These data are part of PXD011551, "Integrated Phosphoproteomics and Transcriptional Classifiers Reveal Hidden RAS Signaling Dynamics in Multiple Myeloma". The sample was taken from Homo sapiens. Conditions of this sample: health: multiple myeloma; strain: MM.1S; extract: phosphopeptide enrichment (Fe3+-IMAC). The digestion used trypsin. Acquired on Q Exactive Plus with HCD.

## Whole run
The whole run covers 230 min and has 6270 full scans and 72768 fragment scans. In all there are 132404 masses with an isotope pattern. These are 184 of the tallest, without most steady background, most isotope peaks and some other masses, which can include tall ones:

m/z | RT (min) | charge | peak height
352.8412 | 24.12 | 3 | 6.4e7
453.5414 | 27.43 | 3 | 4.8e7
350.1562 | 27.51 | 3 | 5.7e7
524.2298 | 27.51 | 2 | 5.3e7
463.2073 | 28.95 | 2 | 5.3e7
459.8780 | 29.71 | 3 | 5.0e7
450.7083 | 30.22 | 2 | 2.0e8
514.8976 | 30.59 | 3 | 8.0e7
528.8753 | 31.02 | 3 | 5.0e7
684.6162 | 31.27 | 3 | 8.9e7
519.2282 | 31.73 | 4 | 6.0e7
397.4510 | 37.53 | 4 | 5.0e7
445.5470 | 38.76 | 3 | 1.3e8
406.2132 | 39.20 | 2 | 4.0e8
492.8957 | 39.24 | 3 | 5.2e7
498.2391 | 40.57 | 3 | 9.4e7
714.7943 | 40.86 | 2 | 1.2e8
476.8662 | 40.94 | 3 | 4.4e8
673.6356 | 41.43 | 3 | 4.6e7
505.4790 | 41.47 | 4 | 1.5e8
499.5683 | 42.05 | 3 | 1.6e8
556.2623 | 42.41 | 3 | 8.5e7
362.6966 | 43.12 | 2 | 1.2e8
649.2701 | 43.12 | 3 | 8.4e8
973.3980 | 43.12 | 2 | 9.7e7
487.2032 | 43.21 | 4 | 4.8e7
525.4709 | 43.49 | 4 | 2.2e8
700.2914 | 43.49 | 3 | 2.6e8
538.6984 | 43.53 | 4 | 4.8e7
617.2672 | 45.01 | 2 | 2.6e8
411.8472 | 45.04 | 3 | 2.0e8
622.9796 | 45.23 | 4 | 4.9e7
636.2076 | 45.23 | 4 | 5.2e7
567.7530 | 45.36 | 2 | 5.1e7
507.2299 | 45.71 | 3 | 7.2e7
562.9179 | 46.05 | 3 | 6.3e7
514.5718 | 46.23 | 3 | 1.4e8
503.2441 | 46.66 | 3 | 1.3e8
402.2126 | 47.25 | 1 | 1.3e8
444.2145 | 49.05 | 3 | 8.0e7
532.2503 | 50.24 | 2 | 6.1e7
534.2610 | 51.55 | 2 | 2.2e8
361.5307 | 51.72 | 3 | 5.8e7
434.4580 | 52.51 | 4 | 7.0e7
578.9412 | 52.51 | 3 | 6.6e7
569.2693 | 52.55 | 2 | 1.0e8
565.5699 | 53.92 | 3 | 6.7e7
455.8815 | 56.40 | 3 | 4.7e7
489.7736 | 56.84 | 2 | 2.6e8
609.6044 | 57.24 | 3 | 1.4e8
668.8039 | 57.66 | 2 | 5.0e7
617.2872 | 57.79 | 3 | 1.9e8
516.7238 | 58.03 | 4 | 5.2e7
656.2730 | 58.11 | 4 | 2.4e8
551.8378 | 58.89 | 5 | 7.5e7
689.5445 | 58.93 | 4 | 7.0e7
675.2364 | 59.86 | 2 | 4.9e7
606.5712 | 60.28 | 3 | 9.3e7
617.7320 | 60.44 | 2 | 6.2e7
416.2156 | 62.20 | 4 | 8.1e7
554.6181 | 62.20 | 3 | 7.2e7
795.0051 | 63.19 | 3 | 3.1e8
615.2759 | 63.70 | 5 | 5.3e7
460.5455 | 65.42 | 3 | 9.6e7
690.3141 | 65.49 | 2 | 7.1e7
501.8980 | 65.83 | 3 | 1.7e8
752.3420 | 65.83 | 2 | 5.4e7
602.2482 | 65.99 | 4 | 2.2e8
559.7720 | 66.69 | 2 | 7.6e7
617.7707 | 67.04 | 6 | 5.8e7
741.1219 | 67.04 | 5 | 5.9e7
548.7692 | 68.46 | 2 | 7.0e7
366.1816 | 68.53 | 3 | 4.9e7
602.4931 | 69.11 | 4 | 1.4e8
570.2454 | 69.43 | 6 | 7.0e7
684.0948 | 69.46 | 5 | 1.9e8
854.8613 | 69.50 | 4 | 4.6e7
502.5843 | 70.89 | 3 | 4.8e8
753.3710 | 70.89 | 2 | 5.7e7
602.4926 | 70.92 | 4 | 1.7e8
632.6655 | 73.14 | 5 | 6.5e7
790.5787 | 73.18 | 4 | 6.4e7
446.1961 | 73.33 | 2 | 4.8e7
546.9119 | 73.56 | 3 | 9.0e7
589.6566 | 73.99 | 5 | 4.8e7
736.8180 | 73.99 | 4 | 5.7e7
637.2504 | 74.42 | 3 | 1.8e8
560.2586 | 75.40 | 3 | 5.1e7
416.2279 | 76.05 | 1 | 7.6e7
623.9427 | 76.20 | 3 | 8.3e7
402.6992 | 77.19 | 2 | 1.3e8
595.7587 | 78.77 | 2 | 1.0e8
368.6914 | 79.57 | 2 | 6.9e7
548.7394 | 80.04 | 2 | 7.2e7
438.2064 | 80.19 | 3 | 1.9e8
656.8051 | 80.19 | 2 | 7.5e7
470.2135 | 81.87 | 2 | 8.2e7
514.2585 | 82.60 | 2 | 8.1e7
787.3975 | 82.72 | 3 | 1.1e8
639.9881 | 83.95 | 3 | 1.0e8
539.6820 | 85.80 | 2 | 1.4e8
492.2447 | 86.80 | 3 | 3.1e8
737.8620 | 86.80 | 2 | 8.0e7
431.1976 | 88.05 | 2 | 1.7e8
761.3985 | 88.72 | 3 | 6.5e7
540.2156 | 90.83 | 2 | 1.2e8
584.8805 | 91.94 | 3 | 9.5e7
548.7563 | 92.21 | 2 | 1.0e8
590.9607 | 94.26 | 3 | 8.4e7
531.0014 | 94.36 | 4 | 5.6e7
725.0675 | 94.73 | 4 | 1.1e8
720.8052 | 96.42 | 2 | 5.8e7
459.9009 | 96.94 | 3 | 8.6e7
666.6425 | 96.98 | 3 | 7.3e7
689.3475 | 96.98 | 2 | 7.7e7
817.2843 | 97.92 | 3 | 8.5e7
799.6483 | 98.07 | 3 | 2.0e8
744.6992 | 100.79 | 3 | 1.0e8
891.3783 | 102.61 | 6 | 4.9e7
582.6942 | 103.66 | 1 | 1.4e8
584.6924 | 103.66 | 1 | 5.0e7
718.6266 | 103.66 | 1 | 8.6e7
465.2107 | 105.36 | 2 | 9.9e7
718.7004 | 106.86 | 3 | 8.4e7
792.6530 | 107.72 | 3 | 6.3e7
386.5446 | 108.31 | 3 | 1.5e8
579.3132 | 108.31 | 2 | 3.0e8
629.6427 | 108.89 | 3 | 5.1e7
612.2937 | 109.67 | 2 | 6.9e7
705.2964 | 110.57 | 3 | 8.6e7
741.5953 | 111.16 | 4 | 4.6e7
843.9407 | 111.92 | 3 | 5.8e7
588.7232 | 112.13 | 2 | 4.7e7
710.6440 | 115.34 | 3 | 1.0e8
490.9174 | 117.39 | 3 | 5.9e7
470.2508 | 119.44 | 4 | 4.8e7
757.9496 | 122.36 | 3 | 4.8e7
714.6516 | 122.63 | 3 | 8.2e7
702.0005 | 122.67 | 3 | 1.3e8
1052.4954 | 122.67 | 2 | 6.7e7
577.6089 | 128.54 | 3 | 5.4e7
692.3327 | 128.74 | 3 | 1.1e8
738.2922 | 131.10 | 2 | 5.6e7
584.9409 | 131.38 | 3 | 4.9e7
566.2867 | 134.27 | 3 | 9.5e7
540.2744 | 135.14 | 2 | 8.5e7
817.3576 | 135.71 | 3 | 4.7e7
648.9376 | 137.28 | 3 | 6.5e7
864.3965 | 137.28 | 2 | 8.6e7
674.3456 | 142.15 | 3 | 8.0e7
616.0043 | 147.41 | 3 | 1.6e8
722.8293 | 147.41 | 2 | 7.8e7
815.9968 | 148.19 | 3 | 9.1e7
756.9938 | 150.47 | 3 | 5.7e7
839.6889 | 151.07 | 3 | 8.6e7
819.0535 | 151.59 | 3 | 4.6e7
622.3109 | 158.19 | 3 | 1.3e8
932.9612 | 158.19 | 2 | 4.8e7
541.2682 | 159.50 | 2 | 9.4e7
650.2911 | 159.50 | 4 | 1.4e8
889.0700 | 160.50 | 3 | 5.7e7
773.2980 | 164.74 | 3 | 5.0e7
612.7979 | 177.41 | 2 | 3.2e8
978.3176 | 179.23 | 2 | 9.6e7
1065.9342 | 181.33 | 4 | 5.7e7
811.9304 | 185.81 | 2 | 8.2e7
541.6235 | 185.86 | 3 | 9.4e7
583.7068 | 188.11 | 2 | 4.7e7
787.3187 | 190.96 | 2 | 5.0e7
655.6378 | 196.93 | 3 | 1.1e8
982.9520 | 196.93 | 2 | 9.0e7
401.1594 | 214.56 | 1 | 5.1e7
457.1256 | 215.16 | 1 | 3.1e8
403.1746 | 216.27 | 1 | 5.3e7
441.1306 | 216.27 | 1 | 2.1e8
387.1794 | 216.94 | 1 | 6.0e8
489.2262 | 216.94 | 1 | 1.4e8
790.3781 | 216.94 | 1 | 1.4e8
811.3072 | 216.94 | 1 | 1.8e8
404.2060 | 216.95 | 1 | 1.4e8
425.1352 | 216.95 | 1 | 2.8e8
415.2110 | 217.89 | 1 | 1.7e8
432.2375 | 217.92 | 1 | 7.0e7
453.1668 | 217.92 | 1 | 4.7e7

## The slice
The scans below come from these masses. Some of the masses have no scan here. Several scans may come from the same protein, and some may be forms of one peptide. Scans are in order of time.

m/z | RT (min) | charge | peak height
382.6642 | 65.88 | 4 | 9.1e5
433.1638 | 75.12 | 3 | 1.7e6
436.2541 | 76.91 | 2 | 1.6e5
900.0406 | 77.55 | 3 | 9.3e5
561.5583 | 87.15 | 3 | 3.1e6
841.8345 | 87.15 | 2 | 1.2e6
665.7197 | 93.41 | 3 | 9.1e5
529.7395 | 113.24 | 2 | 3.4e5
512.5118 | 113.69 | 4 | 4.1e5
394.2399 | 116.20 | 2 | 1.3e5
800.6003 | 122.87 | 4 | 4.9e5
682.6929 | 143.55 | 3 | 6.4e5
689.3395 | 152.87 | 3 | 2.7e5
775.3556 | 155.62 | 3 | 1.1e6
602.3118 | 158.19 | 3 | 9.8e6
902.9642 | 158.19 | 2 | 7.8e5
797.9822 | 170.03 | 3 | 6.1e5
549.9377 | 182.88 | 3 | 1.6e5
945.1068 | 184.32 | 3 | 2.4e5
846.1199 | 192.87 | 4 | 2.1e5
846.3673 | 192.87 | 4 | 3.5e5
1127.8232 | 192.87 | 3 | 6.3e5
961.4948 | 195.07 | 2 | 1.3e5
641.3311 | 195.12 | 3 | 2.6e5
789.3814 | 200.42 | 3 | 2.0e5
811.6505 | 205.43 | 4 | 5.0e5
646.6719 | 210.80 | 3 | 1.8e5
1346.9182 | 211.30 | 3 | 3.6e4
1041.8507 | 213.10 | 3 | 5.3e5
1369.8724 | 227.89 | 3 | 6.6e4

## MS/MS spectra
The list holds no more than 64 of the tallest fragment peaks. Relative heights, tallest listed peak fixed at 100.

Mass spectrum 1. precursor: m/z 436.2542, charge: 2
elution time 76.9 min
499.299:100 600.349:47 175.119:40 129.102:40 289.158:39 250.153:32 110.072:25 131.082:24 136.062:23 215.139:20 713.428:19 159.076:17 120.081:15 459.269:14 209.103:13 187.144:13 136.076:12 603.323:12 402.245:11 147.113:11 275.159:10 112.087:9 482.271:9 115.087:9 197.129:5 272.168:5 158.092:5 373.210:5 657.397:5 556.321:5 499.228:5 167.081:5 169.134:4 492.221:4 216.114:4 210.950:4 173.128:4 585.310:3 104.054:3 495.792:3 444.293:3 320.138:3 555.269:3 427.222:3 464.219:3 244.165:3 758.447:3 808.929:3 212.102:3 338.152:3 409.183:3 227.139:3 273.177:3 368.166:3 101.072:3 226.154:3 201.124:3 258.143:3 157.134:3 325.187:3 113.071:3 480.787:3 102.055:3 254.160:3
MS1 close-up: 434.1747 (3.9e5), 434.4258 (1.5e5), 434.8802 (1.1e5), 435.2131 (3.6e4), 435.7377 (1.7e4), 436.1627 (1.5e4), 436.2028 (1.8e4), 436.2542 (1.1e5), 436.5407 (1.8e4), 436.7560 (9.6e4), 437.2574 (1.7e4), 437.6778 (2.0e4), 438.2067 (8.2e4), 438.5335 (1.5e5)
Assignment: SAITPGGLR
ID confidence: 0.99
Alternative assignments: -
Annotated peaks:
* 112.087 = imm. R-NH3
* 131.082 = a(2)
* 158.092 = y(1)-NH3
* 159.076 = b(2)
* 175.119 = y(1)
* 187.144 = internal IT-CO
* 197.129 = internal IT-H2O
* 212.102 = internal PGG
* 215.139 = internal IT
* 244.165 = a(3)
* 250.153 = y(5)²⁺
* 325.187 = internal PGGL
* 373.210 = b(4)
* 402.245 = y(4)
* 482.271 = y(5)-NH3
* 499.299 = y(5)
* 600.349 = y(6)
* 713.428 = y(7)

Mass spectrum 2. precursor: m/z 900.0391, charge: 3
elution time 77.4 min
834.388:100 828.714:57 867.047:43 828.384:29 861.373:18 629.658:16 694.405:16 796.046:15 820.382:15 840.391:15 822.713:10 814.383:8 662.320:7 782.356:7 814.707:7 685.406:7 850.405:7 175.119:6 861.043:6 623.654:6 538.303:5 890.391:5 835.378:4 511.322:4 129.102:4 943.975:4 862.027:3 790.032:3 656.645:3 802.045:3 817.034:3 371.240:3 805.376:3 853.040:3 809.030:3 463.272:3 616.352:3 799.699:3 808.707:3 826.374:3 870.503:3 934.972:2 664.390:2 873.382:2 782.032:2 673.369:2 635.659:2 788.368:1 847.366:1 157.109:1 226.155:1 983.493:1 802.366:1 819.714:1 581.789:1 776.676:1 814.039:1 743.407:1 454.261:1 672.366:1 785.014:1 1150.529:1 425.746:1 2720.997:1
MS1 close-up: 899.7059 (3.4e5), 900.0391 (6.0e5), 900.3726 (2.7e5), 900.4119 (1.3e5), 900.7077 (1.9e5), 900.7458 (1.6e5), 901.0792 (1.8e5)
Assignment: DNS[Phospho]NSDS[Phospho]EGEDRRPAGPPREPVR isolated at M+1
ID confidence: 0.55
Alternative assignments: DNSNS[Phospho]DS[Phospho]EGEDRRPAGPPREPVR isolated at M+1 (0.30)
Annotated peaks for the leading candidate:
* 157.109 = y(1)-H2O
* 175.119 = y(1)
* 371.240 = y(3)
* 425.746 = y(7)²⁺
* 454.261 = y(8)²⁺
* 538.303 = y(10)²⁺
* 616.352 = y(11)²⁺
* 685.406 = y(12)-H2O²⁺
* 694.405 = y(12)²⁺
* 743.407 = y(13)-NH3²⁺
* 867.047 = prec-H3PO4³⁺
* 943.975 = y(17)-H3PO4²⁺

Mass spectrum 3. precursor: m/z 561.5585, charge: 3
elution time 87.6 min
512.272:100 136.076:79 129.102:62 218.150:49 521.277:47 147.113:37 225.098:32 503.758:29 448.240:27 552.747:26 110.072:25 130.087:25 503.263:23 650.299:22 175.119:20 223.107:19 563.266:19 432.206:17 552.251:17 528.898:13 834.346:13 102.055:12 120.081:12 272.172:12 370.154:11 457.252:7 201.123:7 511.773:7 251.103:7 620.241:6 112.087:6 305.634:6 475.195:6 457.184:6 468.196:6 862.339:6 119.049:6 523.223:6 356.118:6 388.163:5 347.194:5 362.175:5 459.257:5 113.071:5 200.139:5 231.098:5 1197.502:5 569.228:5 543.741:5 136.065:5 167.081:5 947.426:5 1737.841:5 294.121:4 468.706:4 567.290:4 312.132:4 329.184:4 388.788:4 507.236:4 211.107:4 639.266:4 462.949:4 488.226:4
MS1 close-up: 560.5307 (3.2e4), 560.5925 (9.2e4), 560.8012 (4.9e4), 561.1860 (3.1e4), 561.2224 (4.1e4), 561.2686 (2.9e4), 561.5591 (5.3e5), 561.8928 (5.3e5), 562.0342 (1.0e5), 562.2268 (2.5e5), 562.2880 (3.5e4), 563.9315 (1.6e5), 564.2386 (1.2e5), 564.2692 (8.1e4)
Assignment: YSHSYLS[Phospho]DSDTEAK
ID confidence: 0.98
Alternative assignments: -
Annotated peaks:
* 102.055 = imm. E
* 110.072 = imm. H
* 129.102 = y(1)-H2O
* 130.087 = y(1)-NH3
* 136.076 = imm. Y
* 147.113 = y(1)
* 200.139 = y(2)-H2O
* 201.123 = y(2)-NH3
* 218.150 = y(2)
* 223.107 = a(2)
* 225.098 = internal SH
* 231.098 = internal TE
* 251.103 = b(2)
* 294.121 = internal SHS-H2O
* 312.132 = internal SHS
* 329.184 = y(3)-H2O
* 347.194 = y(3)
* 370.154 = b(3)-H2O
* 388.163 = b(3)
* 448.240 = y(4)
* 457.184 = b(4)-H2O
* 468.196 = b(8)-H3PO4²⁺
* 475.195 = b(4)
* 528.898 = prec-H3PO4³⁺
* 563.266 = y(5)
* 569.228 = b(10)-H3PO4²⁺
* 620.241 = b(5)-H2O
* 650.299 = y(6)
* 834.346 = y(8)-H3PO4
* 947.426 = y(9)-H3PO4

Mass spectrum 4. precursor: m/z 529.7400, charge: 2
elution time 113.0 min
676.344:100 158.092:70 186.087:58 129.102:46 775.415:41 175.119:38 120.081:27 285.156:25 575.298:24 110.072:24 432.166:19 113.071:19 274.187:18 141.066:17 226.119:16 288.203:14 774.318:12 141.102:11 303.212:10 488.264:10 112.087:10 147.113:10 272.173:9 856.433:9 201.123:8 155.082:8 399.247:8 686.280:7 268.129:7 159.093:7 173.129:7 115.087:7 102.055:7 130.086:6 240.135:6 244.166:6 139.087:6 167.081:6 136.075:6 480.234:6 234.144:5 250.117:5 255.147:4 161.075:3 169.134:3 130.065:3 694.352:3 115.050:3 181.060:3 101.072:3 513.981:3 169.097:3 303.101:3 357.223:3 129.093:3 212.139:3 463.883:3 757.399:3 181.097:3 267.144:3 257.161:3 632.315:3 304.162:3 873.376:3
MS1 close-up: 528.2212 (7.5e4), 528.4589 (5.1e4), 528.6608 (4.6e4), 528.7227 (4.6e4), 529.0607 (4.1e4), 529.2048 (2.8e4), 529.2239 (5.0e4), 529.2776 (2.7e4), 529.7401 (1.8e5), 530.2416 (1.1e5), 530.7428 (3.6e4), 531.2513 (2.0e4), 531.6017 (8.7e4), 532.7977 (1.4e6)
Assignment: NAVTSMS[Phospho]IR
ID confidence: 0.85
Alternative assignments: NAVTS[Phospho]MSIR (0.15)
Annotated peaks for the leading candidate:
* 112.087 = imm. R-NH3
* 158.092 = a(2)
* 173.129 = internal VT-CO
* 175.119 = y(1)
* 186.087 = b(2)
* 201.123 = internal VT
* 257.161 = a(3)
* 267.144 = b(3)-H2O
* 268.129 = b(3)-NH3
* 285.156 = b(3)
* 288.203 = y(2)
* 357.223 = y(3)-H3PO4
* 488.264 = y(4)-H3PO4
* 575.298 = y(5)-H3PO4
* 676.344 = y(6)-H3PO4
* 774.318 = y(6)
* 775.415 = y(7)-H3PO4

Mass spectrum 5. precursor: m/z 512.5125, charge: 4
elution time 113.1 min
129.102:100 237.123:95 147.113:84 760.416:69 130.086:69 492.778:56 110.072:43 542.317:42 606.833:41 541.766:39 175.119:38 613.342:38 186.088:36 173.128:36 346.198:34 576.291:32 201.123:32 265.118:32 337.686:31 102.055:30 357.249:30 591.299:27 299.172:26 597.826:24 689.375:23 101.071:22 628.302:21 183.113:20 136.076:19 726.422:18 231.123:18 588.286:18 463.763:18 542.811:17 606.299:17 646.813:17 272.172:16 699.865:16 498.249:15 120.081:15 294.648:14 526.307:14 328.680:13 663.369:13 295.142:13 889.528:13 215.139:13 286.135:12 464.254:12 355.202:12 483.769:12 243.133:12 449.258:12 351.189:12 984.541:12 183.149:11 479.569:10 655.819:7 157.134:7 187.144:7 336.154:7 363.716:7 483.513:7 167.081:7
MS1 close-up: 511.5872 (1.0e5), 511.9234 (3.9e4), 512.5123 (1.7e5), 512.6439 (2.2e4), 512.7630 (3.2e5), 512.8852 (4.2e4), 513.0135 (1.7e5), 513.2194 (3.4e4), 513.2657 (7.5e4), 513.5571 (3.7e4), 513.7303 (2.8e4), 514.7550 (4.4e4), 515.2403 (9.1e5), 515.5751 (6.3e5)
Assignment: EKHQTLEVSLSRDS[Phospho]PLK
ID confidence: 0.70
Alternative assignments: EKHQTLEVSLS[Phospho]RDSPLK (0.20)
Annotated peaks for the leading candidate:
* 101.071 = imm. Q
* 102.055 = a(1)
* 110.072 = imm. H
* 129.102 = y(1)-H2O
* 130.086 = y(1)-NH3
* 147.113 = y(1)
* 357.249 = y(3)
* 449.258 = y(8)-H3PO4²⁺
* 492.778 = y(9)-H3PO4²⁺
* 498.249 = y(8)²⁺
* 541.766 = y(9)²⁺
* 591.299 = y(10)²⁺
* 606.299 = b(5)-H2O
* 606.833 = y(11)-H3PO4²⁺
* 646.813 = y(11)-H2O²⁺
* 655.819 = y(11)²⁺
* 663.369 = y(12)-H3PO4²⁺
* 984.541 = y(9)-H3PO4

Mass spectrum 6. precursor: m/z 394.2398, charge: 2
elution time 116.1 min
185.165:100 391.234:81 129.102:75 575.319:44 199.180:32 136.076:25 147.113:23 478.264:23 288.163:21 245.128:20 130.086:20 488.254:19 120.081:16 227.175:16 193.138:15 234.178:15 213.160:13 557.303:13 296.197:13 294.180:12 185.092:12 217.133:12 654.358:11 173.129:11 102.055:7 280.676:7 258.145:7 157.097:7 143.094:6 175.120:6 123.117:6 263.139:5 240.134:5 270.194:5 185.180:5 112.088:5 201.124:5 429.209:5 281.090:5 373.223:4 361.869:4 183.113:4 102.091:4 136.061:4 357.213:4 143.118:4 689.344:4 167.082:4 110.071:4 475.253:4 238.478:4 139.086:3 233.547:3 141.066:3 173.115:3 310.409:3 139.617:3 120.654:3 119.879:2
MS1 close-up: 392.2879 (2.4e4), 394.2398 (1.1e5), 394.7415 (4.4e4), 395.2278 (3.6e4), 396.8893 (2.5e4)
Assignment: VIPSPFK
ID confidence: 0.90
Alternative assignments: -
Annotated peaks:
* 120.081 = imm. F
* 129.102 = y(1)-H2O
* 130.086 = y(1)-NH3
* 147.113 = y(1)
* 157.097 = internal PS-CO
* 167.082 = internal PS-H2O
* 185.092 = internal PS
* 185.165 = a(2)
* 213.160 = b(2)
* 217.133 = internal PF-CO
* 245.128 = internal PF
* 288.163 = y(5)²⁺
* 294.180 = y(2)
* 373.223 = y(3)-H2O
* 391.234 = y(3)
* 478.264 = y(4)
* 557.303 = y(5)-H2O
* 575.319 = y(5)

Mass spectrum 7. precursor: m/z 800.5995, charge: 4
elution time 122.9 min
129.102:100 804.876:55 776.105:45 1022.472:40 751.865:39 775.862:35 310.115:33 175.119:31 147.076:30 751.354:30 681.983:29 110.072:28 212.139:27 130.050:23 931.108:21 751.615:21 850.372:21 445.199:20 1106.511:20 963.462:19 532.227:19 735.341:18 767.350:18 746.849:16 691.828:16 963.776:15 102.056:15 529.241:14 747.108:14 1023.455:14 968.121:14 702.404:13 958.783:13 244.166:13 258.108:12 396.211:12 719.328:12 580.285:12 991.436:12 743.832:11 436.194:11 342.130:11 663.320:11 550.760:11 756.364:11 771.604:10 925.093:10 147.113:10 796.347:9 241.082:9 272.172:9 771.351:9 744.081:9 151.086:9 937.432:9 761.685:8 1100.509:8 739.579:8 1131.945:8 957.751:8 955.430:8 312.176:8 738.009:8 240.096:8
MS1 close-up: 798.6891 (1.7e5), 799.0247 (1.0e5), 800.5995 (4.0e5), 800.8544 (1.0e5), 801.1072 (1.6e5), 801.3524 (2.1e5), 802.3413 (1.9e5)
Assignment: unidentified

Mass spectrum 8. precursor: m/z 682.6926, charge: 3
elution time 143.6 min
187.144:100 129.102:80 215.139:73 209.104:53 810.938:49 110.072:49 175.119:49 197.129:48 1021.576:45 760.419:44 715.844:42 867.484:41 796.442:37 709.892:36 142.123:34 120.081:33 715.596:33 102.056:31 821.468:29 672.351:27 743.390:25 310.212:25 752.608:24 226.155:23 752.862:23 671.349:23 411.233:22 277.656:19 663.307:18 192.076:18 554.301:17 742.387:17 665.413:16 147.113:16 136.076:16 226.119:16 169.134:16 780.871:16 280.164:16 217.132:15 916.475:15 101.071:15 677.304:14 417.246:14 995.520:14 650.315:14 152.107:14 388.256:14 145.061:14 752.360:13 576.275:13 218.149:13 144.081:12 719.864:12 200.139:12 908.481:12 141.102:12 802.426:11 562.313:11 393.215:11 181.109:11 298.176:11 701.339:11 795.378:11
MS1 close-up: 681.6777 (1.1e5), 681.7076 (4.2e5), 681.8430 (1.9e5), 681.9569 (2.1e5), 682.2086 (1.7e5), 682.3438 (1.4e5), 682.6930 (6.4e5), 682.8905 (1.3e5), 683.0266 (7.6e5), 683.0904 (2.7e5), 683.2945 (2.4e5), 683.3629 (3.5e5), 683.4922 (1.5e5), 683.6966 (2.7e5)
Assignment: LTLTTSQS[Phospho]LPKPSSHGLAK
ID confidence: 0.50
Alternative assignments: LTLTTS[Phospho]QSLPKPSSHGLAK (0.45)
Annotated peaks for the leading candidate:
* 101.071 = imm. Q
* 110.072 = imm. H
* 129.102 = y(1)-H2O
* 147.113 = y(1)
* 187.144 = a(2)
* 197.129 = b(2)-H2O
* 200.139 = y(2)-H2O
* 215.139 = b(2)
* 218.149 = y(2)
* 310.212 = b(3)-H2O
* 388.256 = y(4)
* 709.892 = y(14)-H3PO4²⁺
* 752.862 = b(14)-NH3²⁺
* 760.419 = y(15)-H3PO4²⁺
* 796.442 = y(8)
* 810.938 = y(16)-H3PO4²⁺
* 867.484 = y(17)-H3PO4²⁺
* 916.475 = y(17)²⁺
* 1021.576 = y(10)

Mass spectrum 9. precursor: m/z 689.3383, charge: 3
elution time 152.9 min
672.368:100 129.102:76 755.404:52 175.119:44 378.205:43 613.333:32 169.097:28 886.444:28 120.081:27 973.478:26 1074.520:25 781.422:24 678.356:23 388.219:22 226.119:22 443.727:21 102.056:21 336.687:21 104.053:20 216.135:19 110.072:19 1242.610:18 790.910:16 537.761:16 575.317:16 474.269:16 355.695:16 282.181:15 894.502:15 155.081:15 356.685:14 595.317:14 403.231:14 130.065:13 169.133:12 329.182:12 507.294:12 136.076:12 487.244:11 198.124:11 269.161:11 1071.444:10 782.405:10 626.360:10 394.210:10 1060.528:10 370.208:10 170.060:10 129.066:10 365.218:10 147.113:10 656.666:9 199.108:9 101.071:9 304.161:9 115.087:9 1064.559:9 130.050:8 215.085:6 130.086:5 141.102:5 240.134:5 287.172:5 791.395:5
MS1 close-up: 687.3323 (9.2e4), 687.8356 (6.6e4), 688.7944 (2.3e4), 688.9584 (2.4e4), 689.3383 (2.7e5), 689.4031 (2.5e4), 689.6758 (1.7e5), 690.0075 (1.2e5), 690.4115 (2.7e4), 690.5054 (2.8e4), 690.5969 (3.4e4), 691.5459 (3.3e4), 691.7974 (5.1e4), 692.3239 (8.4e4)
Assignment: SKATPGAPALTSMT[Phospho]PTAVER
ID confidence: 0.99
Alternative assignments: -
Annotated peaks:
* 101.071 = internal GA-CO
* 102.056 = imm. E
* 104.053 = imm. M
* 129.066 = internal GA
* 141.102 = internal AP-CO
* 155.081 = internal PG
* 169.097 = internal AP
* 175.119 = y(1)
* 198.124 = b(2)-H2O
* 199.108 = b(2)-NH3
* 216.135 = b(2)
* 226.119 = internal PGA
* 240.134 = internal APA
* 269.161 = b(3)-H2O
* 282.181 = internal PAL
* 287.172 = b(3)
* 304.161 = y(2)
* 336.687 = y(6)²⁺
* 355.695 = b(8)²⁺
* 370.208 = b(4)-H2O
* 378.205 = y(7)-H3PO4²⁺
* 388.219 = b(4)
* 394.210 = internal PGAPA
* 403.231 = y(3)
* 443.727 = y(8)-H3PO4²⁺
* 474.269 = y(4)
* 487.244 = y(9)-H3PO4²⁺
* 507.294 = internal PGAPAL
* 537.761 = y(10)-H3PO4²⁺
* 575.317 = y(5)
* 595.317 = b(7)-H2O
* 613.333 = b(7)
* 672.368 = y(6)
* 678.356 = y(13)-H3PO4²⁺
* 755.404 = y(7)-H3PO4
* 781.422 = b(9)
* 790.910 = y(16)-H3PO4²⁺
* 886.444 = y(8)-H3PO4
* 894.502 = b(10)
* 973.478 = y(9)-H3PO4
* 1071.444 = y(9)
* 1074.520 = y(10)-H3PO4

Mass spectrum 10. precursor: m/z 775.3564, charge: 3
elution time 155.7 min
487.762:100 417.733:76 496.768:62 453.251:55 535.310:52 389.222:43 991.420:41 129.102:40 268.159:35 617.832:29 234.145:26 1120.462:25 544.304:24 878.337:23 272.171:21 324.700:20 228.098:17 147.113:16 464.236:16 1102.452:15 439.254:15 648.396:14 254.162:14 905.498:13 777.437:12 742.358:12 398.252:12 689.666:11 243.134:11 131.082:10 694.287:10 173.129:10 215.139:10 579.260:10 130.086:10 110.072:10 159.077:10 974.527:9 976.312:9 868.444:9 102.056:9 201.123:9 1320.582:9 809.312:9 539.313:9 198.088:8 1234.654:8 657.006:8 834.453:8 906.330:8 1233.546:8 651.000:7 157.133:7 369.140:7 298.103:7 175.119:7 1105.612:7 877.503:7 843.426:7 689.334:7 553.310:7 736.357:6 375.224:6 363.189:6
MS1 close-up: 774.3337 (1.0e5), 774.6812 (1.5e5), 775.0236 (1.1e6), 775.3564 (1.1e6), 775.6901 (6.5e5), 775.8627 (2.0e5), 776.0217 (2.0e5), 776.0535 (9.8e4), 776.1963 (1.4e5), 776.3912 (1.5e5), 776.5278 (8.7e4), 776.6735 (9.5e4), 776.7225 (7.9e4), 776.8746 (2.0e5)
Assignment: RQLHLEGASLELS[Phospho]DDDTESK isolated at M+1
ID confidence: 0.90
Alternative assignments: -
Annotated peaks:
* 102.056 = imm. E
* 110.072 = imm. H
* 129.102 = y(1)-H2O
* 130.086 = y(1)-NH3
* 131.082 = internal AS-CO
* 147.113 = y(1)
* 159.077 = internal AS
* 173.129 = internal SL-CO
* 201.123 = internal SL
* 215.139 = internal LE-CO
* 234.145 = y(2)
* 243.134 = internal LE
* 268.159 = b(4)²⁺
* 324.700 = b(5)²⁺
* 363.189 = y(3)
* 389.222 = b(6)²⁺
* 398.252 = b(3)
* 417.733 = b(7)²⁺
* 453.251 = b(8)²⁺
* 464.236 = y(4)
* 487.762 = b(9)-H2O²⁺
* 496.768 = b(9)²⁺
* 535.310 = b(4)
* 544.304 = b(10)-H2O²⁺
* 553.310 = b(10)²⁺
* 579.260 = y(5)
* 617.832 = b(11)²⁺
* 648.396 = b(5)
* 694.287 = y(6)
* 742.358 = prec-H3PO4³⁺
* 777.437 = b(6)
* 809.312 = y(7)
* 834.453 = b(7)
* 877.503 = a(8)
* 878.337 = y(8)-H3PO4
* 905.498 = b(8)
* 976.312 = y(8)
* 991.420 = y(9)-H3PO4
* 1105.612 = b(10)
* 1120.462 = y(10)-H3PO4
* 1233.546 = y(11)-H3PO4
* 1234.654 = b(11)
* 1320.582 = y(12)-H3PO4

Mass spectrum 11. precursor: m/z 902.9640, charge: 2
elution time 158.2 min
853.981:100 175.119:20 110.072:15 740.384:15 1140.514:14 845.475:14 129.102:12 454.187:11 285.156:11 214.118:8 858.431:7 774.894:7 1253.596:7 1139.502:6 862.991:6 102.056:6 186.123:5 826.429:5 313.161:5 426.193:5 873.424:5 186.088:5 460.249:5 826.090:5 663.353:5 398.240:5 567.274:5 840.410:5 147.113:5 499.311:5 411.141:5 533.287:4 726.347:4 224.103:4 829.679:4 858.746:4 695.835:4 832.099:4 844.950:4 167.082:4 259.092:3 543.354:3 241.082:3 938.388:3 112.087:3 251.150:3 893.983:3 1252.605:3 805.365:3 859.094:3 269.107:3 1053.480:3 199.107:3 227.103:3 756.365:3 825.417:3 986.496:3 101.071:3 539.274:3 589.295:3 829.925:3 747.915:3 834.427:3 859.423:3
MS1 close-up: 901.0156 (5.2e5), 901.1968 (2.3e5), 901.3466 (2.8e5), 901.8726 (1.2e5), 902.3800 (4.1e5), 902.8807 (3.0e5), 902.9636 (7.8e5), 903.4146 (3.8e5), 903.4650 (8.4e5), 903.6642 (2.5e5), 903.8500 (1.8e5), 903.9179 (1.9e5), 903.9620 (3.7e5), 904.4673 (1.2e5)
Assignment: NVALLSQLYHS[Phospho]PARR
ID confidence: 0.85
Alternative assignments: -
Annotated peaks:
* 101.071 = imm. Q
* 110.072 = imm. H
* 112.087 = imm. R-NH3
* 175.119 = y(1)
* 186.123 = a(2)
* 214.118 = b(2)
* 285.156 = b(3)
* 398.240 = b(4)
* 499.311 = y(4)
* 695.835 = y(11)-NH3²⁺
* 853.981 = prec-H3PO4²⁺

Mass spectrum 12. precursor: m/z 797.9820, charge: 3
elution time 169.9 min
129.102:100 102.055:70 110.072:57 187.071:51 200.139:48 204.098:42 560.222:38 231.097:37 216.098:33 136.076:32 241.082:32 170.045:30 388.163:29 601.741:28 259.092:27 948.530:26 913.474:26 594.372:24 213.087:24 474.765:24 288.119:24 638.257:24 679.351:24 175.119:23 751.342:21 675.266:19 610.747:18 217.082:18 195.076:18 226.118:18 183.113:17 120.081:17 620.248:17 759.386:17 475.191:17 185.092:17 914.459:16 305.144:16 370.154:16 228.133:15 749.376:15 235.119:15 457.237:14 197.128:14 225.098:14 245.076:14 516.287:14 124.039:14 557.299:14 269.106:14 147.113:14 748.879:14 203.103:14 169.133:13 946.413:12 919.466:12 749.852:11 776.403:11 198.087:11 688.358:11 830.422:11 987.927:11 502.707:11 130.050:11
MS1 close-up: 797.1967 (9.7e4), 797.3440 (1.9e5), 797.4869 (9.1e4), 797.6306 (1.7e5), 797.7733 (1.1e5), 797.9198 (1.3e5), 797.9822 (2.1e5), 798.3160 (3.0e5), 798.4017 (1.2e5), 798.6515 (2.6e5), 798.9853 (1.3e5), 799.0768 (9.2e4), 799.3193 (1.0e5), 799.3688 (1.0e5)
Assignment: YSHSYLS[Phospho]DS[Phospho]DTEAKLTETNA
ID confidence: 0.35
Alternative assignments: YSHSYLS[Phospho]DSDT[Phospho]EAKLTETNA (0.25); YSHSYLSDS[Phospho]DT[Phospho]EAKLTETNA (0.25)
Annotated peaks for the leading candidate:
* 102.055 = imm. E
* 110.072 = imm. H
* 136.076 = imm. Y
* 187.071 = y(2)-NH3
* 204.098 = y(2)
* 288.119 = y(3)-NH3
* 305.144 = y(3)
* 370.154 = b(3)-H2O
* 388.163 = b(3)
* 475.191 = b(4)
* 620.248 = b(5)-H2O
* 638.257 = b(5)
* 751.342 = b(6)
* 759.386 = y(7)-NH3
* 776.403 = y(7)
* 830.422 = y(8)-NH3

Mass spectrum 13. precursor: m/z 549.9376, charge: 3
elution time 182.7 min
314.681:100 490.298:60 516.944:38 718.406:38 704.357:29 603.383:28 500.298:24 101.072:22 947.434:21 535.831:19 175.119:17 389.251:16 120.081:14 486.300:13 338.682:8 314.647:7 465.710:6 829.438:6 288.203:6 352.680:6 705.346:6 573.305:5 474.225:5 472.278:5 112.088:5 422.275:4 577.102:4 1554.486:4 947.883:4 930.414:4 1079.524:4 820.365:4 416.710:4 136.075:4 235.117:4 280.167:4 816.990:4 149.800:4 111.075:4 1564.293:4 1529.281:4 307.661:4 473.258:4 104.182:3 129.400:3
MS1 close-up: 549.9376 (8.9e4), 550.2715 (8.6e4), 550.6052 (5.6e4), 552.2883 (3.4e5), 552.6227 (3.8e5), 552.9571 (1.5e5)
Assignment: LRSFS[Phospho]MQDLTTIR
ID confidence: 0.75
Alternative assignments: LRS[Phospho]FSMQDLTTIR (0.20)
Annotated peaks for the leading candidate:
* 101.072 = imm. Q
* 112.088 = imm. R-NH3
* 120.081 = imm. F
* 175.119 = y(1)
* 288.203 = y(2)
* 352.680 = b(6)-H3PO4²⁺
* 389.251 = y(3)
* 416.710 = b(7)-H3PO4²⁺
* 474.225 = b(8)-H3PO4²⁺
* 490.298 = y(4)
* 603.383 = y(5)
* 704.357 = b(6)-H3PO4
* 718.406 = y(6)
* 829.438 = y(7)-NH3
* 947.434 = b(8)-H3PO4

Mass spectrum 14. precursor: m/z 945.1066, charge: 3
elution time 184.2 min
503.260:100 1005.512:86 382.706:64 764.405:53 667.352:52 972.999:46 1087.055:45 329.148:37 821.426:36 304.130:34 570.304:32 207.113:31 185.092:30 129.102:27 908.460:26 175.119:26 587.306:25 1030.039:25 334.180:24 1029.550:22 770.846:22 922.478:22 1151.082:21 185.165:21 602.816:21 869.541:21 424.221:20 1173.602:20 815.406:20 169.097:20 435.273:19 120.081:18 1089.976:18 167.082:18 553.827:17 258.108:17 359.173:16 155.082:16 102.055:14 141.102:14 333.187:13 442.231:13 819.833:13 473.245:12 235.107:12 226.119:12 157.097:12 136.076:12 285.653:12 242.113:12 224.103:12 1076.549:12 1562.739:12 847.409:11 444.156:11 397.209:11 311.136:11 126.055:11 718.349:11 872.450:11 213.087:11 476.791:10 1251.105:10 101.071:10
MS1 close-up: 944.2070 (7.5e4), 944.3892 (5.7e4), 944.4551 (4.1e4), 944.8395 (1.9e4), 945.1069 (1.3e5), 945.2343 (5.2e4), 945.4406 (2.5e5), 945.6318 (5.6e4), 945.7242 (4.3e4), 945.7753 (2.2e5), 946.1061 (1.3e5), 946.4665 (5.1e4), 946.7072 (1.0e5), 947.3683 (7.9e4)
Assignment: SFS[Phospho]MQDLTTIRGDGAPAPSGPPPPGSGR
ID confidence: 0.98
Alternative assignments: -
Annotated peaks:
* 101.071 = imm. Q
* 120.081 = imm. F
* 141.102 = internal AP-CO
* 155.082 = internal GP
* 157.097 = internal PS-CO
* 167.082 = internal PS-H2O
* 169.097 = internal AP
* 175.119 = y(1)
* 185.092 = internal PS
* 207.113 = a(2)
* 224.103 = internal PSG-H2O
* 226.119 = internal GAP
* 235.107 = b(2)
* 242.113 = internal PSG
* 285.653 = y(6)²⁺
* 304.130 = b(3)-H3PO4
* 334.180 = y(7)²⁺
* 382.706 = y(8)²⁺
* 473.245 = y(5)
* 503.260 = y(11)²⁺
* 570.304 = y(6)
* 587.306 = y(13)²⁺
* 667.352 = y(7)
* 764.405 = y(8)
* 815.406 = y(18)²⁺
* 821.426 = y(9)
* 908.460 = y(10)
* 922.478 = y(20)²⁺
* 972.999 = y(21)²⁺
* 1005.512 = y(11)
* 1029.550 = y(22)²⁺
* 1076.549 = y(12)
* 1087.055 = y(23)²⁺
* 1151.082 = y(24)²⁺
* 1173.602 = y(13)
* 1251.105 = y(26)-H3PO4²⁺
* 1562.739 = b(15)-H3PO4

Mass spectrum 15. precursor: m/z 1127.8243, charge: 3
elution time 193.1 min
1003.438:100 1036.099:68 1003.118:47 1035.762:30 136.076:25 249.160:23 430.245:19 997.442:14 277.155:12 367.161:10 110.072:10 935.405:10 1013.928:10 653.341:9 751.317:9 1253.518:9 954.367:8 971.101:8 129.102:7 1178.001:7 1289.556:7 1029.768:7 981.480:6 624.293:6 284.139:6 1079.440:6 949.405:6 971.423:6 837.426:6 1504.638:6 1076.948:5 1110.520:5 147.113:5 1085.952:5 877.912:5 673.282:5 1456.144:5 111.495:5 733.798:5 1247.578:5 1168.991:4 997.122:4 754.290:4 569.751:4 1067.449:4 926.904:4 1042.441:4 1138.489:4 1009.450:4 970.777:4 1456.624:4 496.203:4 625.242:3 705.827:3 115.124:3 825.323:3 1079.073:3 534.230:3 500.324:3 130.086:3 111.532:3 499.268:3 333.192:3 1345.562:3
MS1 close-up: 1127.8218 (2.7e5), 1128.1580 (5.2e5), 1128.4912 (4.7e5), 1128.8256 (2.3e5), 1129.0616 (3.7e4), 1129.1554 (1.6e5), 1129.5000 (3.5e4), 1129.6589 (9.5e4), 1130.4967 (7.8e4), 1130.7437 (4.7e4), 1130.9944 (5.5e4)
Assignment: LYPPGDEEEAELADSSGLYHEGSPSPGS[Phospho]PWK
ID confidence: 0.90
Alternative assignments: -
Annotated peaks:
* 110.072 = imm. H
* 129.102 = y(1)-H2O
* 130.086 = y(1)-NH3
* 136.076 = imm. Y
* 147.113 = y(1)
* 249.160 = a(2)
* 277.155 = b(2)
* 333.192 = y(2)
* 367.161 = y(6)-H2O²⁺
* 430.245 = y(3)
* 496.203 = internal PPGDE
* 499.268 = y(4)-H3PO4
* 624.293 = y(12)-H3PO4²⁺
* 625.242 = internal PPGDEE
* 653.341 = y(6)-H3PO4
* 673.282 = y(12)²⁺
* 705.827 = y(13)-H3PO4²⁺
* 751.317 = y(6)
* 837.426 = y(8)-H3PO4
* 877.912 = y(17)-H3PO4²⁺
* 926.904 = y(17)²⁺
* 935.405 = y(8)
* 981.480 = y(10)-H3PO4
* 1110.520 = y(11)-H3PO4
* 1247.578 = y(12)-H3PO4
* 1345.562 = y(12)
* 1504.638 = y(28)²⁺

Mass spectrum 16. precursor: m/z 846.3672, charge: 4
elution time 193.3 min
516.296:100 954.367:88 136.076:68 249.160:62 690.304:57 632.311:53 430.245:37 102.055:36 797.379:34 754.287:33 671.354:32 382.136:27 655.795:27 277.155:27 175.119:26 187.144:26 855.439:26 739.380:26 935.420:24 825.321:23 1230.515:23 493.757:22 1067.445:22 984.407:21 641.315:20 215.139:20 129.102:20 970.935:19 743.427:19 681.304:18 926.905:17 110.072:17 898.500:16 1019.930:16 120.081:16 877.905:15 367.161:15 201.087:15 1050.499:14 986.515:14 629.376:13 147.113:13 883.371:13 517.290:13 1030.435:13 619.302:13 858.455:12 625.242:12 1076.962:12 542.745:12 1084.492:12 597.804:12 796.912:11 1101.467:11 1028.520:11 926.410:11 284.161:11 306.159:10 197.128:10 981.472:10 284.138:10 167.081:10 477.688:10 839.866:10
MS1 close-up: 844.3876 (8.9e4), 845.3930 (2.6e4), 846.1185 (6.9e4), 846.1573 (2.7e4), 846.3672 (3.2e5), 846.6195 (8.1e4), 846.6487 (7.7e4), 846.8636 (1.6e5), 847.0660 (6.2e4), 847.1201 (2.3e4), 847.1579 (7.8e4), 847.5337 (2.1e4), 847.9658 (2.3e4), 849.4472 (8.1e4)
Assignment: LYPPGDEEEAELADSSGLYHEGS[Phospho]PSPGSPWK isolated at M+1
ID confidence: 0.85
Alternative assignments: -
Annotated peaks:
* 102.055 = imm. E
* 110.072 = imm. H
* 129.102 = y(1)-H2O
* 136.076 = imm. Y
* 147.113 = y(1)
* 249.160 = a(2)
* 277.155 = b(2)
* 367.161 = internal PPGD
* 430.245 = y(3)
* 625.242 = internal PPGDEE
* 671.354 = y(6)
* 839.866 = y(15)²⁺
* 855.439 = y(8)
* 877.905 = y(17)-H3PO4²⁺
* 926.905 = y(17)²⁺
* 935.420 = y(18)-H3PO4²⁺
* 970.935 = y(19)-H3PO4²⁺
* 981.472 = y(10)-H3PO4
* 984.407 = y(18)²⁺
* 1019.930 = y(19)²⁺
* 1030.435 = b(9)
* 1101.467 = b(10)
* 1230.515 = b(11)

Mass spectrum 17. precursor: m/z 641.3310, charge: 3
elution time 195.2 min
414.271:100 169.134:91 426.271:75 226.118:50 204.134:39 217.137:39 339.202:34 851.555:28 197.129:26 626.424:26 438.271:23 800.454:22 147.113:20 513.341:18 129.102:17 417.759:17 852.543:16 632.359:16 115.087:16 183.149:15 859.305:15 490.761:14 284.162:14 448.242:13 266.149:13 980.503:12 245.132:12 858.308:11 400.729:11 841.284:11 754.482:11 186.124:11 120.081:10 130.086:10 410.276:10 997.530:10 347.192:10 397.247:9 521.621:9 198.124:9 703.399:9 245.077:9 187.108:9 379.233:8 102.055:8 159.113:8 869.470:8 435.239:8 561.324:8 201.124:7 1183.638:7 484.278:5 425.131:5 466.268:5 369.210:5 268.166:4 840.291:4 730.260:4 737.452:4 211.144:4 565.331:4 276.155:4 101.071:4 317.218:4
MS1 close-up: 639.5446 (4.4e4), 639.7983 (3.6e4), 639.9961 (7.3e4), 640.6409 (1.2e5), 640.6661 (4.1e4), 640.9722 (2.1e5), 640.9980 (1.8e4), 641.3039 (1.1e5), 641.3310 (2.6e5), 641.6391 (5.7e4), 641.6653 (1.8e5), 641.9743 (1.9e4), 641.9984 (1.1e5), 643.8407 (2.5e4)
Assignment: LMPVSLSVQS[Phospho]PAALTAEK
ID confidence: 0.95
Alternative assignments: -
Annotated peaks:
* 101.071 = imm. Q
* 102.055 = imm. E
* 129.102 = y(1)-H2O
* 130.086 = y(1)-NH3
* 147.113 = y(1)
* 217.137 = a(2)
* 245.132 = b(2)
* 276.155 = y(2)
* 347.192 = y(3)
* 400.729 = y(8)²⁺
* 435.239 = y(9)-H3PO4²⁺
* 448.242 = y(4)
* 561.324 = y(5)
* 632.359 = y(6)
* 703.399 = y(7)
* 800.454 = y(8)
* 869.470 = y(9)-H3PO4
* 997.530 = y(10)-H3PO4
* 1183.638 = y(12)-H3PO4

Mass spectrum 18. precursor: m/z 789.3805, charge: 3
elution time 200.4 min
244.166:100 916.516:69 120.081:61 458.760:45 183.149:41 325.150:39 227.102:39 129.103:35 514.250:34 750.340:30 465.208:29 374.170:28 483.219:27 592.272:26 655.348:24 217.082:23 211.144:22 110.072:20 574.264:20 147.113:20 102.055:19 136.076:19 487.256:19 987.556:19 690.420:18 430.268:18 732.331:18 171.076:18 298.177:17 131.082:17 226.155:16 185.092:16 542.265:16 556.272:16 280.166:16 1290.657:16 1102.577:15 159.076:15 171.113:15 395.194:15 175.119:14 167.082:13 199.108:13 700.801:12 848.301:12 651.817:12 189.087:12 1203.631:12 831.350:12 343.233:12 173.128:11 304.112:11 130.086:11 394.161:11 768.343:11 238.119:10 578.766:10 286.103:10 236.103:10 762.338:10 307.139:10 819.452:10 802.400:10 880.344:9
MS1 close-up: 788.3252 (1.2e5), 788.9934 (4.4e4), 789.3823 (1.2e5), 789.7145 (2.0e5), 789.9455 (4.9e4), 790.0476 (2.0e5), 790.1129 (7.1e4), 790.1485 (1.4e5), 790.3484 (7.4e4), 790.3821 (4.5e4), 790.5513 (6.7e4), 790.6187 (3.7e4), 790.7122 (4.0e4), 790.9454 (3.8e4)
Assignment: SAPSSAPST[Phospho]PLSTDAPEFLSVPK
ID confidence: 0.35
Alternative assignments: SAPSSAPS[Phospho]TPLSTDAPEFLSVPK (0.25); SAPS[Phospho]SAPSTPLSTDAPEFLSVPK (0.20); SAPSS[Phospho]APSTPLSTDAPEFLSVPK (0.15)
Annotated peaks for the leading candidate:
* 102.055 = imm. E
* 120.081 = imm. F
* 129.103 = y(1)-H2O
* 130.086 = y(1)-NH3
* 131.082 = a(2)
* 147.113 = y(1)
* 159.076 = b(2)
* 167.082 = internal PS-H2O
* 171.076 = internal ST-H2O
* 183.149 = internal PL-CO
* 185.092 = internal PS
* 189.087 = internal ST
* 199.108 = internal PE-CO
* 211.144 = internal PL
* 217.082 = internal TD
* 226.155 = y(2)-H2O
* 227.102 = internal PE
* 238.119 = b(3)-H2O
* 244.166 = y(2)
* 280.166 = internal PLS-H2O
* 286.103 = internal STD-H2O
* 298.177 = internal PLS
* 304.112 = internal STD
* 325.150 = b(4)-H2O
* 343.233 = y(3)
* 374.170 = internal PEF
* 430.268 = y(4)
* 458.760 = y(8)²⁺
* 483.219 = b(6)-H2O
* 487.256 = internal PEFL
* 514.250 = internal PLSTD
* 690.420 = y(6)
* 768.343 = b(9)-H3PO4
* 819.452 = y(7)
* 916.516 = y(8)
* 987.556 = y(9)
* 1102.577 = y(10)
* 1203.631 = y(11)
* 1290.657 = y(12)

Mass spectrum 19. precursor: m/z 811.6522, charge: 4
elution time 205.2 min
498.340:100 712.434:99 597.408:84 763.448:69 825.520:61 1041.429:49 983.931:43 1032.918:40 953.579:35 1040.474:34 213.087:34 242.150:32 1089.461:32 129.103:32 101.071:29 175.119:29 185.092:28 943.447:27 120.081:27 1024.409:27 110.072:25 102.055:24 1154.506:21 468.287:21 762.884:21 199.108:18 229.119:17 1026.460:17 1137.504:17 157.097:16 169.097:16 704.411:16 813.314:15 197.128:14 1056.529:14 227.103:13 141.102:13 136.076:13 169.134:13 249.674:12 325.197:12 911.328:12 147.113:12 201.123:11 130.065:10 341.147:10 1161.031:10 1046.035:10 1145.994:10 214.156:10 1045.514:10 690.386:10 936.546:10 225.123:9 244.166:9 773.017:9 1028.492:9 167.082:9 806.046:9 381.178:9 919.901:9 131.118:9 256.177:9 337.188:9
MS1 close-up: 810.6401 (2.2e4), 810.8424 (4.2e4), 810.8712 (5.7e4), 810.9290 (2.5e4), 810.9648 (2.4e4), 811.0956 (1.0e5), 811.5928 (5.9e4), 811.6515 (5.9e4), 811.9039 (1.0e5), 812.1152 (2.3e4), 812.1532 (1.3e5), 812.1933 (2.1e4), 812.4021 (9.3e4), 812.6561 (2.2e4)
Assignment: RVS[Phospho]SSSELDLPSGDHC[Carbamidomethyl]EAGLLQLDVPLLR
ID confidence: 0.40
Alternative assignments: RVSS[Phospho]SSELDLPSGDHC[Carbamidomethyl]EAGLLQLDVPLLR (0.20); RVSSS[Phospho]SELDLPSGDHC[Carbamidomethyl]EAGLLQLDVPLLR (0.20); RVSSSS[Phospho]ELDLPSGDHC[Carbamidomethyl]EAGLLQLDVPLLR (0.15)
Annotated peaks for the leading candidate:
* 101.071 = imm. Q
* 102.055 = imm. E
* 110.072 = imm. H
* 120.081 = b(2)-NH3²⁺
* 157.097 = internal PS-CO
* 167.082 = internal PS-H2O
* 169.134 = internal VP-CO
* 175.119 = y(1)
* 185.092 = internal PS
* 197.128 = internal VP
* 201.123 = internal LD-CO
* 214.156 = internal LQ-CO
* 229.119 = internal LD
* 242.150 = internal LQ
* 249.674 = y(4)²⁺
* 256.177 = b(2)
* 325.197 = b(3)-H3PO4
* 468.287 = y(8)-H2O²⁺
* 498.340 = y(4)
* 597.408 = y(5)
* 712.434 = y(6)
* 813.314 = b(7)
* 825.520 = y(7)
* 919.901 = b(17)-H3PO4²⁺
* 936.546 = y(8)-NH3
* 943.447 = b(9)-H3PO4
* 953.579 = y(8)
* 983.931 = b(19)-H3PO4²⁺
* 1032.918 = b(19)²⁺
* 1040.474 = b(20)-H3PO4²⁺
* 1041.429 = b(9)
* 1056.529 = b(10)-H3PO4
* 1089.461 = b(20)²⁺
* 1145.994 = b(21)²⁺
* 1154.506 = b(10)

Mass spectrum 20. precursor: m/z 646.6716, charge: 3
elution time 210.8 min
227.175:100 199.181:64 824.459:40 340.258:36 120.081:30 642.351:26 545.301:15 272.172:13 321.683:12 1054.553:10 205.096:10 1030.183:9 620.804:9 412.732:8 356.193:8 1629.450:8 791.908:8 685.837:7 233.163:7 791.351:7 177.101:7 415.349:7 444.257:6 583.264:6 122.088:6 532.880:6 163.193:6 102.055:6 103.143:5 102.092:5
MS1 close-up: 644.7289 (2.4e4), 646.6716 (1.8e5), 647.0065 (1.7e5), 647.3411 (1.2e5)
Assignment: ILLLFGETELS[Phospho]PTATPR
ID confidence: 0.99
Alternative assignments: -
Annotated peaks:
* 102.055 = imm. E
* 120.081 = imm. F
* 177.101 = internal FG-CO
* 199.181 = a(2)
* 205.096 = internal FG
* 227.175 = b(2)
* 272.172 = y(2)
* 321.683 = y(6)²⁺
* 340.258 = b(3)
* 356.193 = y(3)-NH3
* 412.732 = y(8)-H3PO4²⁺
* 444.257 = y(4)
* 545.301 = y(5)
* 620.804 = y(12)-H3PO4²⁺
* 642.351 = y(6)
* 791.351 = y(7)-H2O
* 824.459 = y(8)-H3PO4
* 1054.553 = y(10)-H3PO4

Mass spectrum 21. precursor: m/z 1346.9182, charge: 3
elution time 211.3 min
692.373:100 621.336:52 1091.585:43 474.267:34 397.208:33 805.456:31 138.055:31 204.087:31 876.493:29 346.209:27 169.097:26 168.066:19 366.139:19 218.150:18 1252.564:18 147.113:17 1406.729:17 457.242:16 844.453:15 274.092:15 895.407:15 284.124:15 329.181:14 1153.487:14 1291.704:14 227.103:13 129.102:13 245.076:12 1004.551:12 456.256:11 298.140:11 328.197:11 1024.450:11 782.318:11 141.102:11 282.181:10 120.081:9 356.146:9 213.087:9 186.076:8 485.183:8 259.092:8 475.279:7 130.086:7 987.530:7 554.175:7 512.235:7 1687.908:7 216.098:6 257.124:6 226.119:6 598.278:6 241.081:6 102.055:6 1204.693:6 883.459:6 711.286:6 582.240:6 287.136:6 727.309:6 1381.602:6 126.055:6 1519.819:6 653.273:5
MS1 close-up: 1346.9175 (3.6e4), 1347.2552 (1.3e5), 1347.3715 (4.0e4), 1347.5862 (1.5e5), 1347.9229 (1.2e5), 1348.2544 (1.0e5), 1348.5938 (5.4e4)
Assignment: APEPEEEIEEVEES[Phospho]EDEGEDPALDSLSQAIAFQQAK
ID confidence: 0.99
Alternative assignments: -
Annotated peaks:
* 102.055 = imm. E
* 120.081 = imm. F
* 129.102 = y(1)-H2O
* 130.086 = y(1)-NH3
* 141.102 = a(2)
* 147.113 = y(1)
* 169.097 = b(2)
* 213.087 = internal DP
* 216.098 = internal SQ
* 218.150 = y(2)
* 227.103 = internal PE
* 241.081 = internal EE-H2O
* 245.076 = internal ED
* 257.124 = internal QQ
* 259.092 = internal EE
* 282.181 = internal PAL
* 284.124 = internal DPA
* 287.136 = internal SQA
* 298.140 = b(3)
* 328.197 = y(3)-H2O
* 329.181 = y(3)-NH3
* 346.209 = y(3)
* 356.146 = internal EPE
* 397.208 = internal DPAL
* 456.256 = y(4)-H2O
* 457.242 = y(4)-NH3
* 474.267 = y(4)
* 582.240 = internal PEPEE
* 621.336 = y(5)
* 653.273 = b(6)
* 692.373 = y(6)
* 711.286 = internal PEPEEE
* 782.318 = b(7)
* 805.456 = y(7)
* 844.453 = y(16)²⁺
* 876.493 = y(8)
* 895.407 = b(8)
* 987.530 = y(9)-NH3
* 1004.551 = y(9)
* 1024.450 = b(9)
* 1091.585 = y(10)
* 1153.487 = b(10)
* 1252.564 = b(11)
* 1291.704 = y(12)
* 1381.602 = b(12)
* 1406.729 = y(13)
* 1519.819 = y(14)
* 1687.908 = y(16)

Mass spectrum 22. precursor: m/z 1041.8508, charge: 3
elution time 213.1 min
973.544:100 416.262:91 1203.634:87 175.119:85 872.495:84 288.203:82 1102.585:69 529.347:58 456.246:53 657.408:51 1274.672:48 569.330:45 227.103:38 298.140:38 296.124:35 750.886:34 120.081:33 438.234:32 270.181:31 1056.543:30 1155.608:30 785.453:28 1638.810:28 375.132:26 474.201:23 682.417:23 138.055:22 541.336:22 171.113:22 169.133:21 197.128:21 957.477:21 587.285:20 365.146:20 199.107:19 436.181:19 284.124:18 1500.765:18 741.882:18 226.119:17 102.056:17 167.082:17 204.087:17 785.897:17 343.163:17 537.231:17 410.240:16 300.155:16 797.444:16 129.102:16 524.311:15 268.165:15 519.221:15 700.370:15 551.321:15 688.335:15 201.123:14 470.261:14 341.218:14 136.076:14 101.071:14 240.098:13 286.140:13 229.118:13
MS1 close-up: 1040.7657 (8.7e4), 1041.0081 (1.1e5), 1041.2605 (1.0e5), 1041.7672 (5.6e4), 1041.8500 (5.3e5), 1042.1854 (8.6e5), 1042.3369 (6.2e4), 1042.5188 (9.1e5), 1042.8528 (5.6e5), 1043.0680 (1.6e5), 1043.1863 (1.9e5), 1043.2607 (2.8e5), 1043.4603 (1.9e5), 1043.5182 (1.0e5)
Assignment: LGVADIIDC[Carbamidomethyl]VVLTSS[Phospho]PEATETSQQLQLR
ID confidence: 0.60
Alternative assignments: LGVADIIDC[Carbamidomethyl]VVLTS[Phospho]SPEATETSQQLQLR (0.25); LGVADIIDC[Carbamidomethyl]VVLT[Phospho]SSPEATETSQQLQLR (0.15)
Annotated peaks for the leading candidate:
* 101.071 = imm. Q
* 102.056 = imm. E
* 171.113 = b(2)
* 175.119 = y(1)
* 199.107 = internal PE-CO
* 201.123 = internal DI-CO
* 227.103 = internal PE
* 229.118 = internal DI
* 270.181 = b(3)
* 286.140 = internal VAD
* 288.203 = y(2)
* 298.140 = internal PEA
* 300.155 = internal ADI
* 341.218 = b(4)
* 343.163 = internal GVAD
* 375.132 = internal DC[Carbamidomethyl]V
* 416.262 = y(3)
* 438.234 = b(5)-H2O
* 456.246 = b(5)
* 474.201 = internal DC[Carbamidomethyl]VV
* 529.347 = y(4)
* 541.336 = a(6)
* 551.321 = b(6)-H2O
* 569.330 = b(6)
* 657.408 = y(5)
* 682.417 = b(7)
* 741.882 = y(13)-H2O²⁺
* 750.886 = y(13)²⁺
* 797.444 = b(8)
* 872.495 = y(7)
* 957.477 = b(9)
* 973.544 = y(8)
* 1056.543 = b(10)
* 1102.585 = y(9)
* 1155.608 = b(11)
* 1203.634 = y(10)
* 1274.672 = y(11)
* 1500.765 = y(13)

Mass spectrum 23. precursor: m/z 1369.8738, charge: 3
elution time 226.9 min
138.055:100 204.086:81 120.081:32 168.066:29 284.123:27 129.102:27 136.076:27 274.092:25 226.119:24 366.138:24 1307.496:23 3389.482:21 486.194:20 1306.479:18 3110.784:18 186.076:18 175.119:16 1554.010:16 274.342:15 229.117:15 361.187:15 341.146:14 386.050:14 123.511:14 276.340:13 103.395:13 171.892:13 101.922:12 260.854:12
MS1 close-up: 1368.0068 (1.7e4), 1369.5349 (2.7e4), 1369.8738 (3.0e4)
Assignment: unidentified

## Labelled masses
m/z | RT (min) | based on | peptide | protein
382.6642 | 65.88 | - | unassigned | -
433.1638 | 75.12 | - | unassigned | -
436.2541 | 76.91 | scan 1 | SAITPGGLR | SHMT2
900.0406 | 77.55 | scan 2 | DNS[Phospho]NSDS[Phospho]EGEDRRPAGPPREPVR isolated at M+1 (site uncertain) | NFATC2IP
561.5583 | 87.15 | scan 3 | YSHSYLS[Phospho]DSDTEAK | MYO18A
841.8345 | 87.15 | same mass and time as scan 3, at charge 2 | YSHSYLS[Phospho]DSDTEAK | MYO18A
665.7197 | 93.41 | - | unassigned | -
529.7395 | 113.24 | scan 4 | NAVTSMS[Phospho]IR (site uncertain) | HYCC1
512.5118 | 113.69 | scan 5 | EKHQTLEVSLSRDS[Phospho]PLK (site uncertain) | NFATC2IP
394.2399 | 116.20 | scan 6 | VIPSPFK | SHMT2
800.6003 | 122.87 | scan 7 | unassigned | -
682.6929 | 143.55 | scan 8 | LTLTTSQS[Phospho]LPKPSSHGLAK (site uncertain) | HYCC1
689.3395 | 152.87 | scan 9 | SKATPGAPALTSMT[Phospho]PTAVER | HIRA
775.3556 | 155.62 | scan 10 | RQLHLEGASLELS[Phospho]DDDTESK isolated at M+1 | -
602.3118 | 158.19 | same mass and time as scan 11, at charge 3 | NVALLSQLYHS[Phospho]PARR | ELAVL1
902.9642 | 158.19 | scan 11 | NVALLSQLYHS[Phospho]PARR | ELAVL1
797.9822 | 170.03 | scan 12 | YSHSYLS[Phospho]DS[Phospho]DTEAKLTETNA (site uncertain) | MYO18A
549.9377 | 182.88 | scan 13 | LRSFS[Phospho]MQDLTTIR (site uncertain) | REEP1
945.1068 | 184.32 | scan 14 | SFS[Phospho]MQDLTTIRGDGAPAPSGPPPPGSGR | REEP1
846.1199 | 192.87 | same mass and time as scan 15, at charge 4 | LYPPGDEEEAELADSSGLYHEGSPSPGS[Phospho]PWK | NFATC2IP
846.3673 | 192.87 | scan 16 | LYPPGDEEEAELADSSGLYHEGS[Phospho]PSPGSPWK isolated at M+1 | NFATC2IP
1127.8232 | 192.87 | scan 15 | LYPPGDEEEAELADSSGLYHEGSPSPGS[Phospho]PWK | NFATC2IP
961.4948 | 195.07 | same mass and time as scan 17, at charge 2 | LMPVSLSVQS[Phospho]PAALTAEK | HIRA
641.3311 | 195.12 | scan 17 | LMPVSLSVQS[Phospho]PAALTAEK | HIRA
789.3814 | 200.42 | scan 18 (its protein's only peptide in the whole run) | SAPSSAPST[Phospho]PLSTDAPEFLSVPK (site uncertain) | PITPNC1 (rests on one peptide)
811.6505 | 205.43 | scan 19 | RVS[Phospho]SSSELDLPSGDHC[Carbamidomethyl]EAGLLQLDVPLLR (site uncertain) | MYO18A
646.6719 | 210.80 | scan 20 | ILLLFGETELS[Phospho]PTATPR | NFATC2IP
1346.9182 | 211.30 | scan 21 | APEPEEEIEEVEES[Phospho]EDEGEDPALDSLSQAIAFQQAK | ZCRB1
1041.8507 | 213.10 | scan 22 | LGVADIIDC[Carbamidomethyl]VVLTSS[Phospho]PEATETSQQLQLR (site uncertain) | NFATC2IP
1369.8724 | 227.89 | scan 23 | unassigned | -

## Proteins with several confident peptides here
- Scans 1 and 6: 2 peptides of Serine hydroxymethyltransferase, mitochondrial (SHMT2, P34897). These scans cover residues 263-269 and 417-425 of its 504 residues.
- Scans 2, 5, 15, 16, 20 and 22: 5 peptides of NFATC2-interacting protein (NFATC2IP, Q8NCF5). These scans cover residues 86-108, 146-176, 304-320, 324-351 and 356-372 of its 419 residues.
- Scans 3, 12 and 19: 3 peptides of Unconventional myosin-XVIIIa (MYO18A, Q92614). These scans cover residues 1065-1093 and 2035-2054 of its 2054 residues.
- Scans 4 and 8: 2 peptides of Hyccin (HYCC1, Q9BYI3). These scans cover residues 315-323 and 426-444 of its 521 residues.
- Scans 9 and 17: 2 peptides of Protein HIRA (HIRA, P54198). These scans cover residues 573-592 and 652-669 of its 1017 residues.
- Scans 13 and 14: 2 peptides of Receptor expression-enhancing protein 1 (REEP1, Q9H902). These scans cover residues 148-177 of its 201 residues.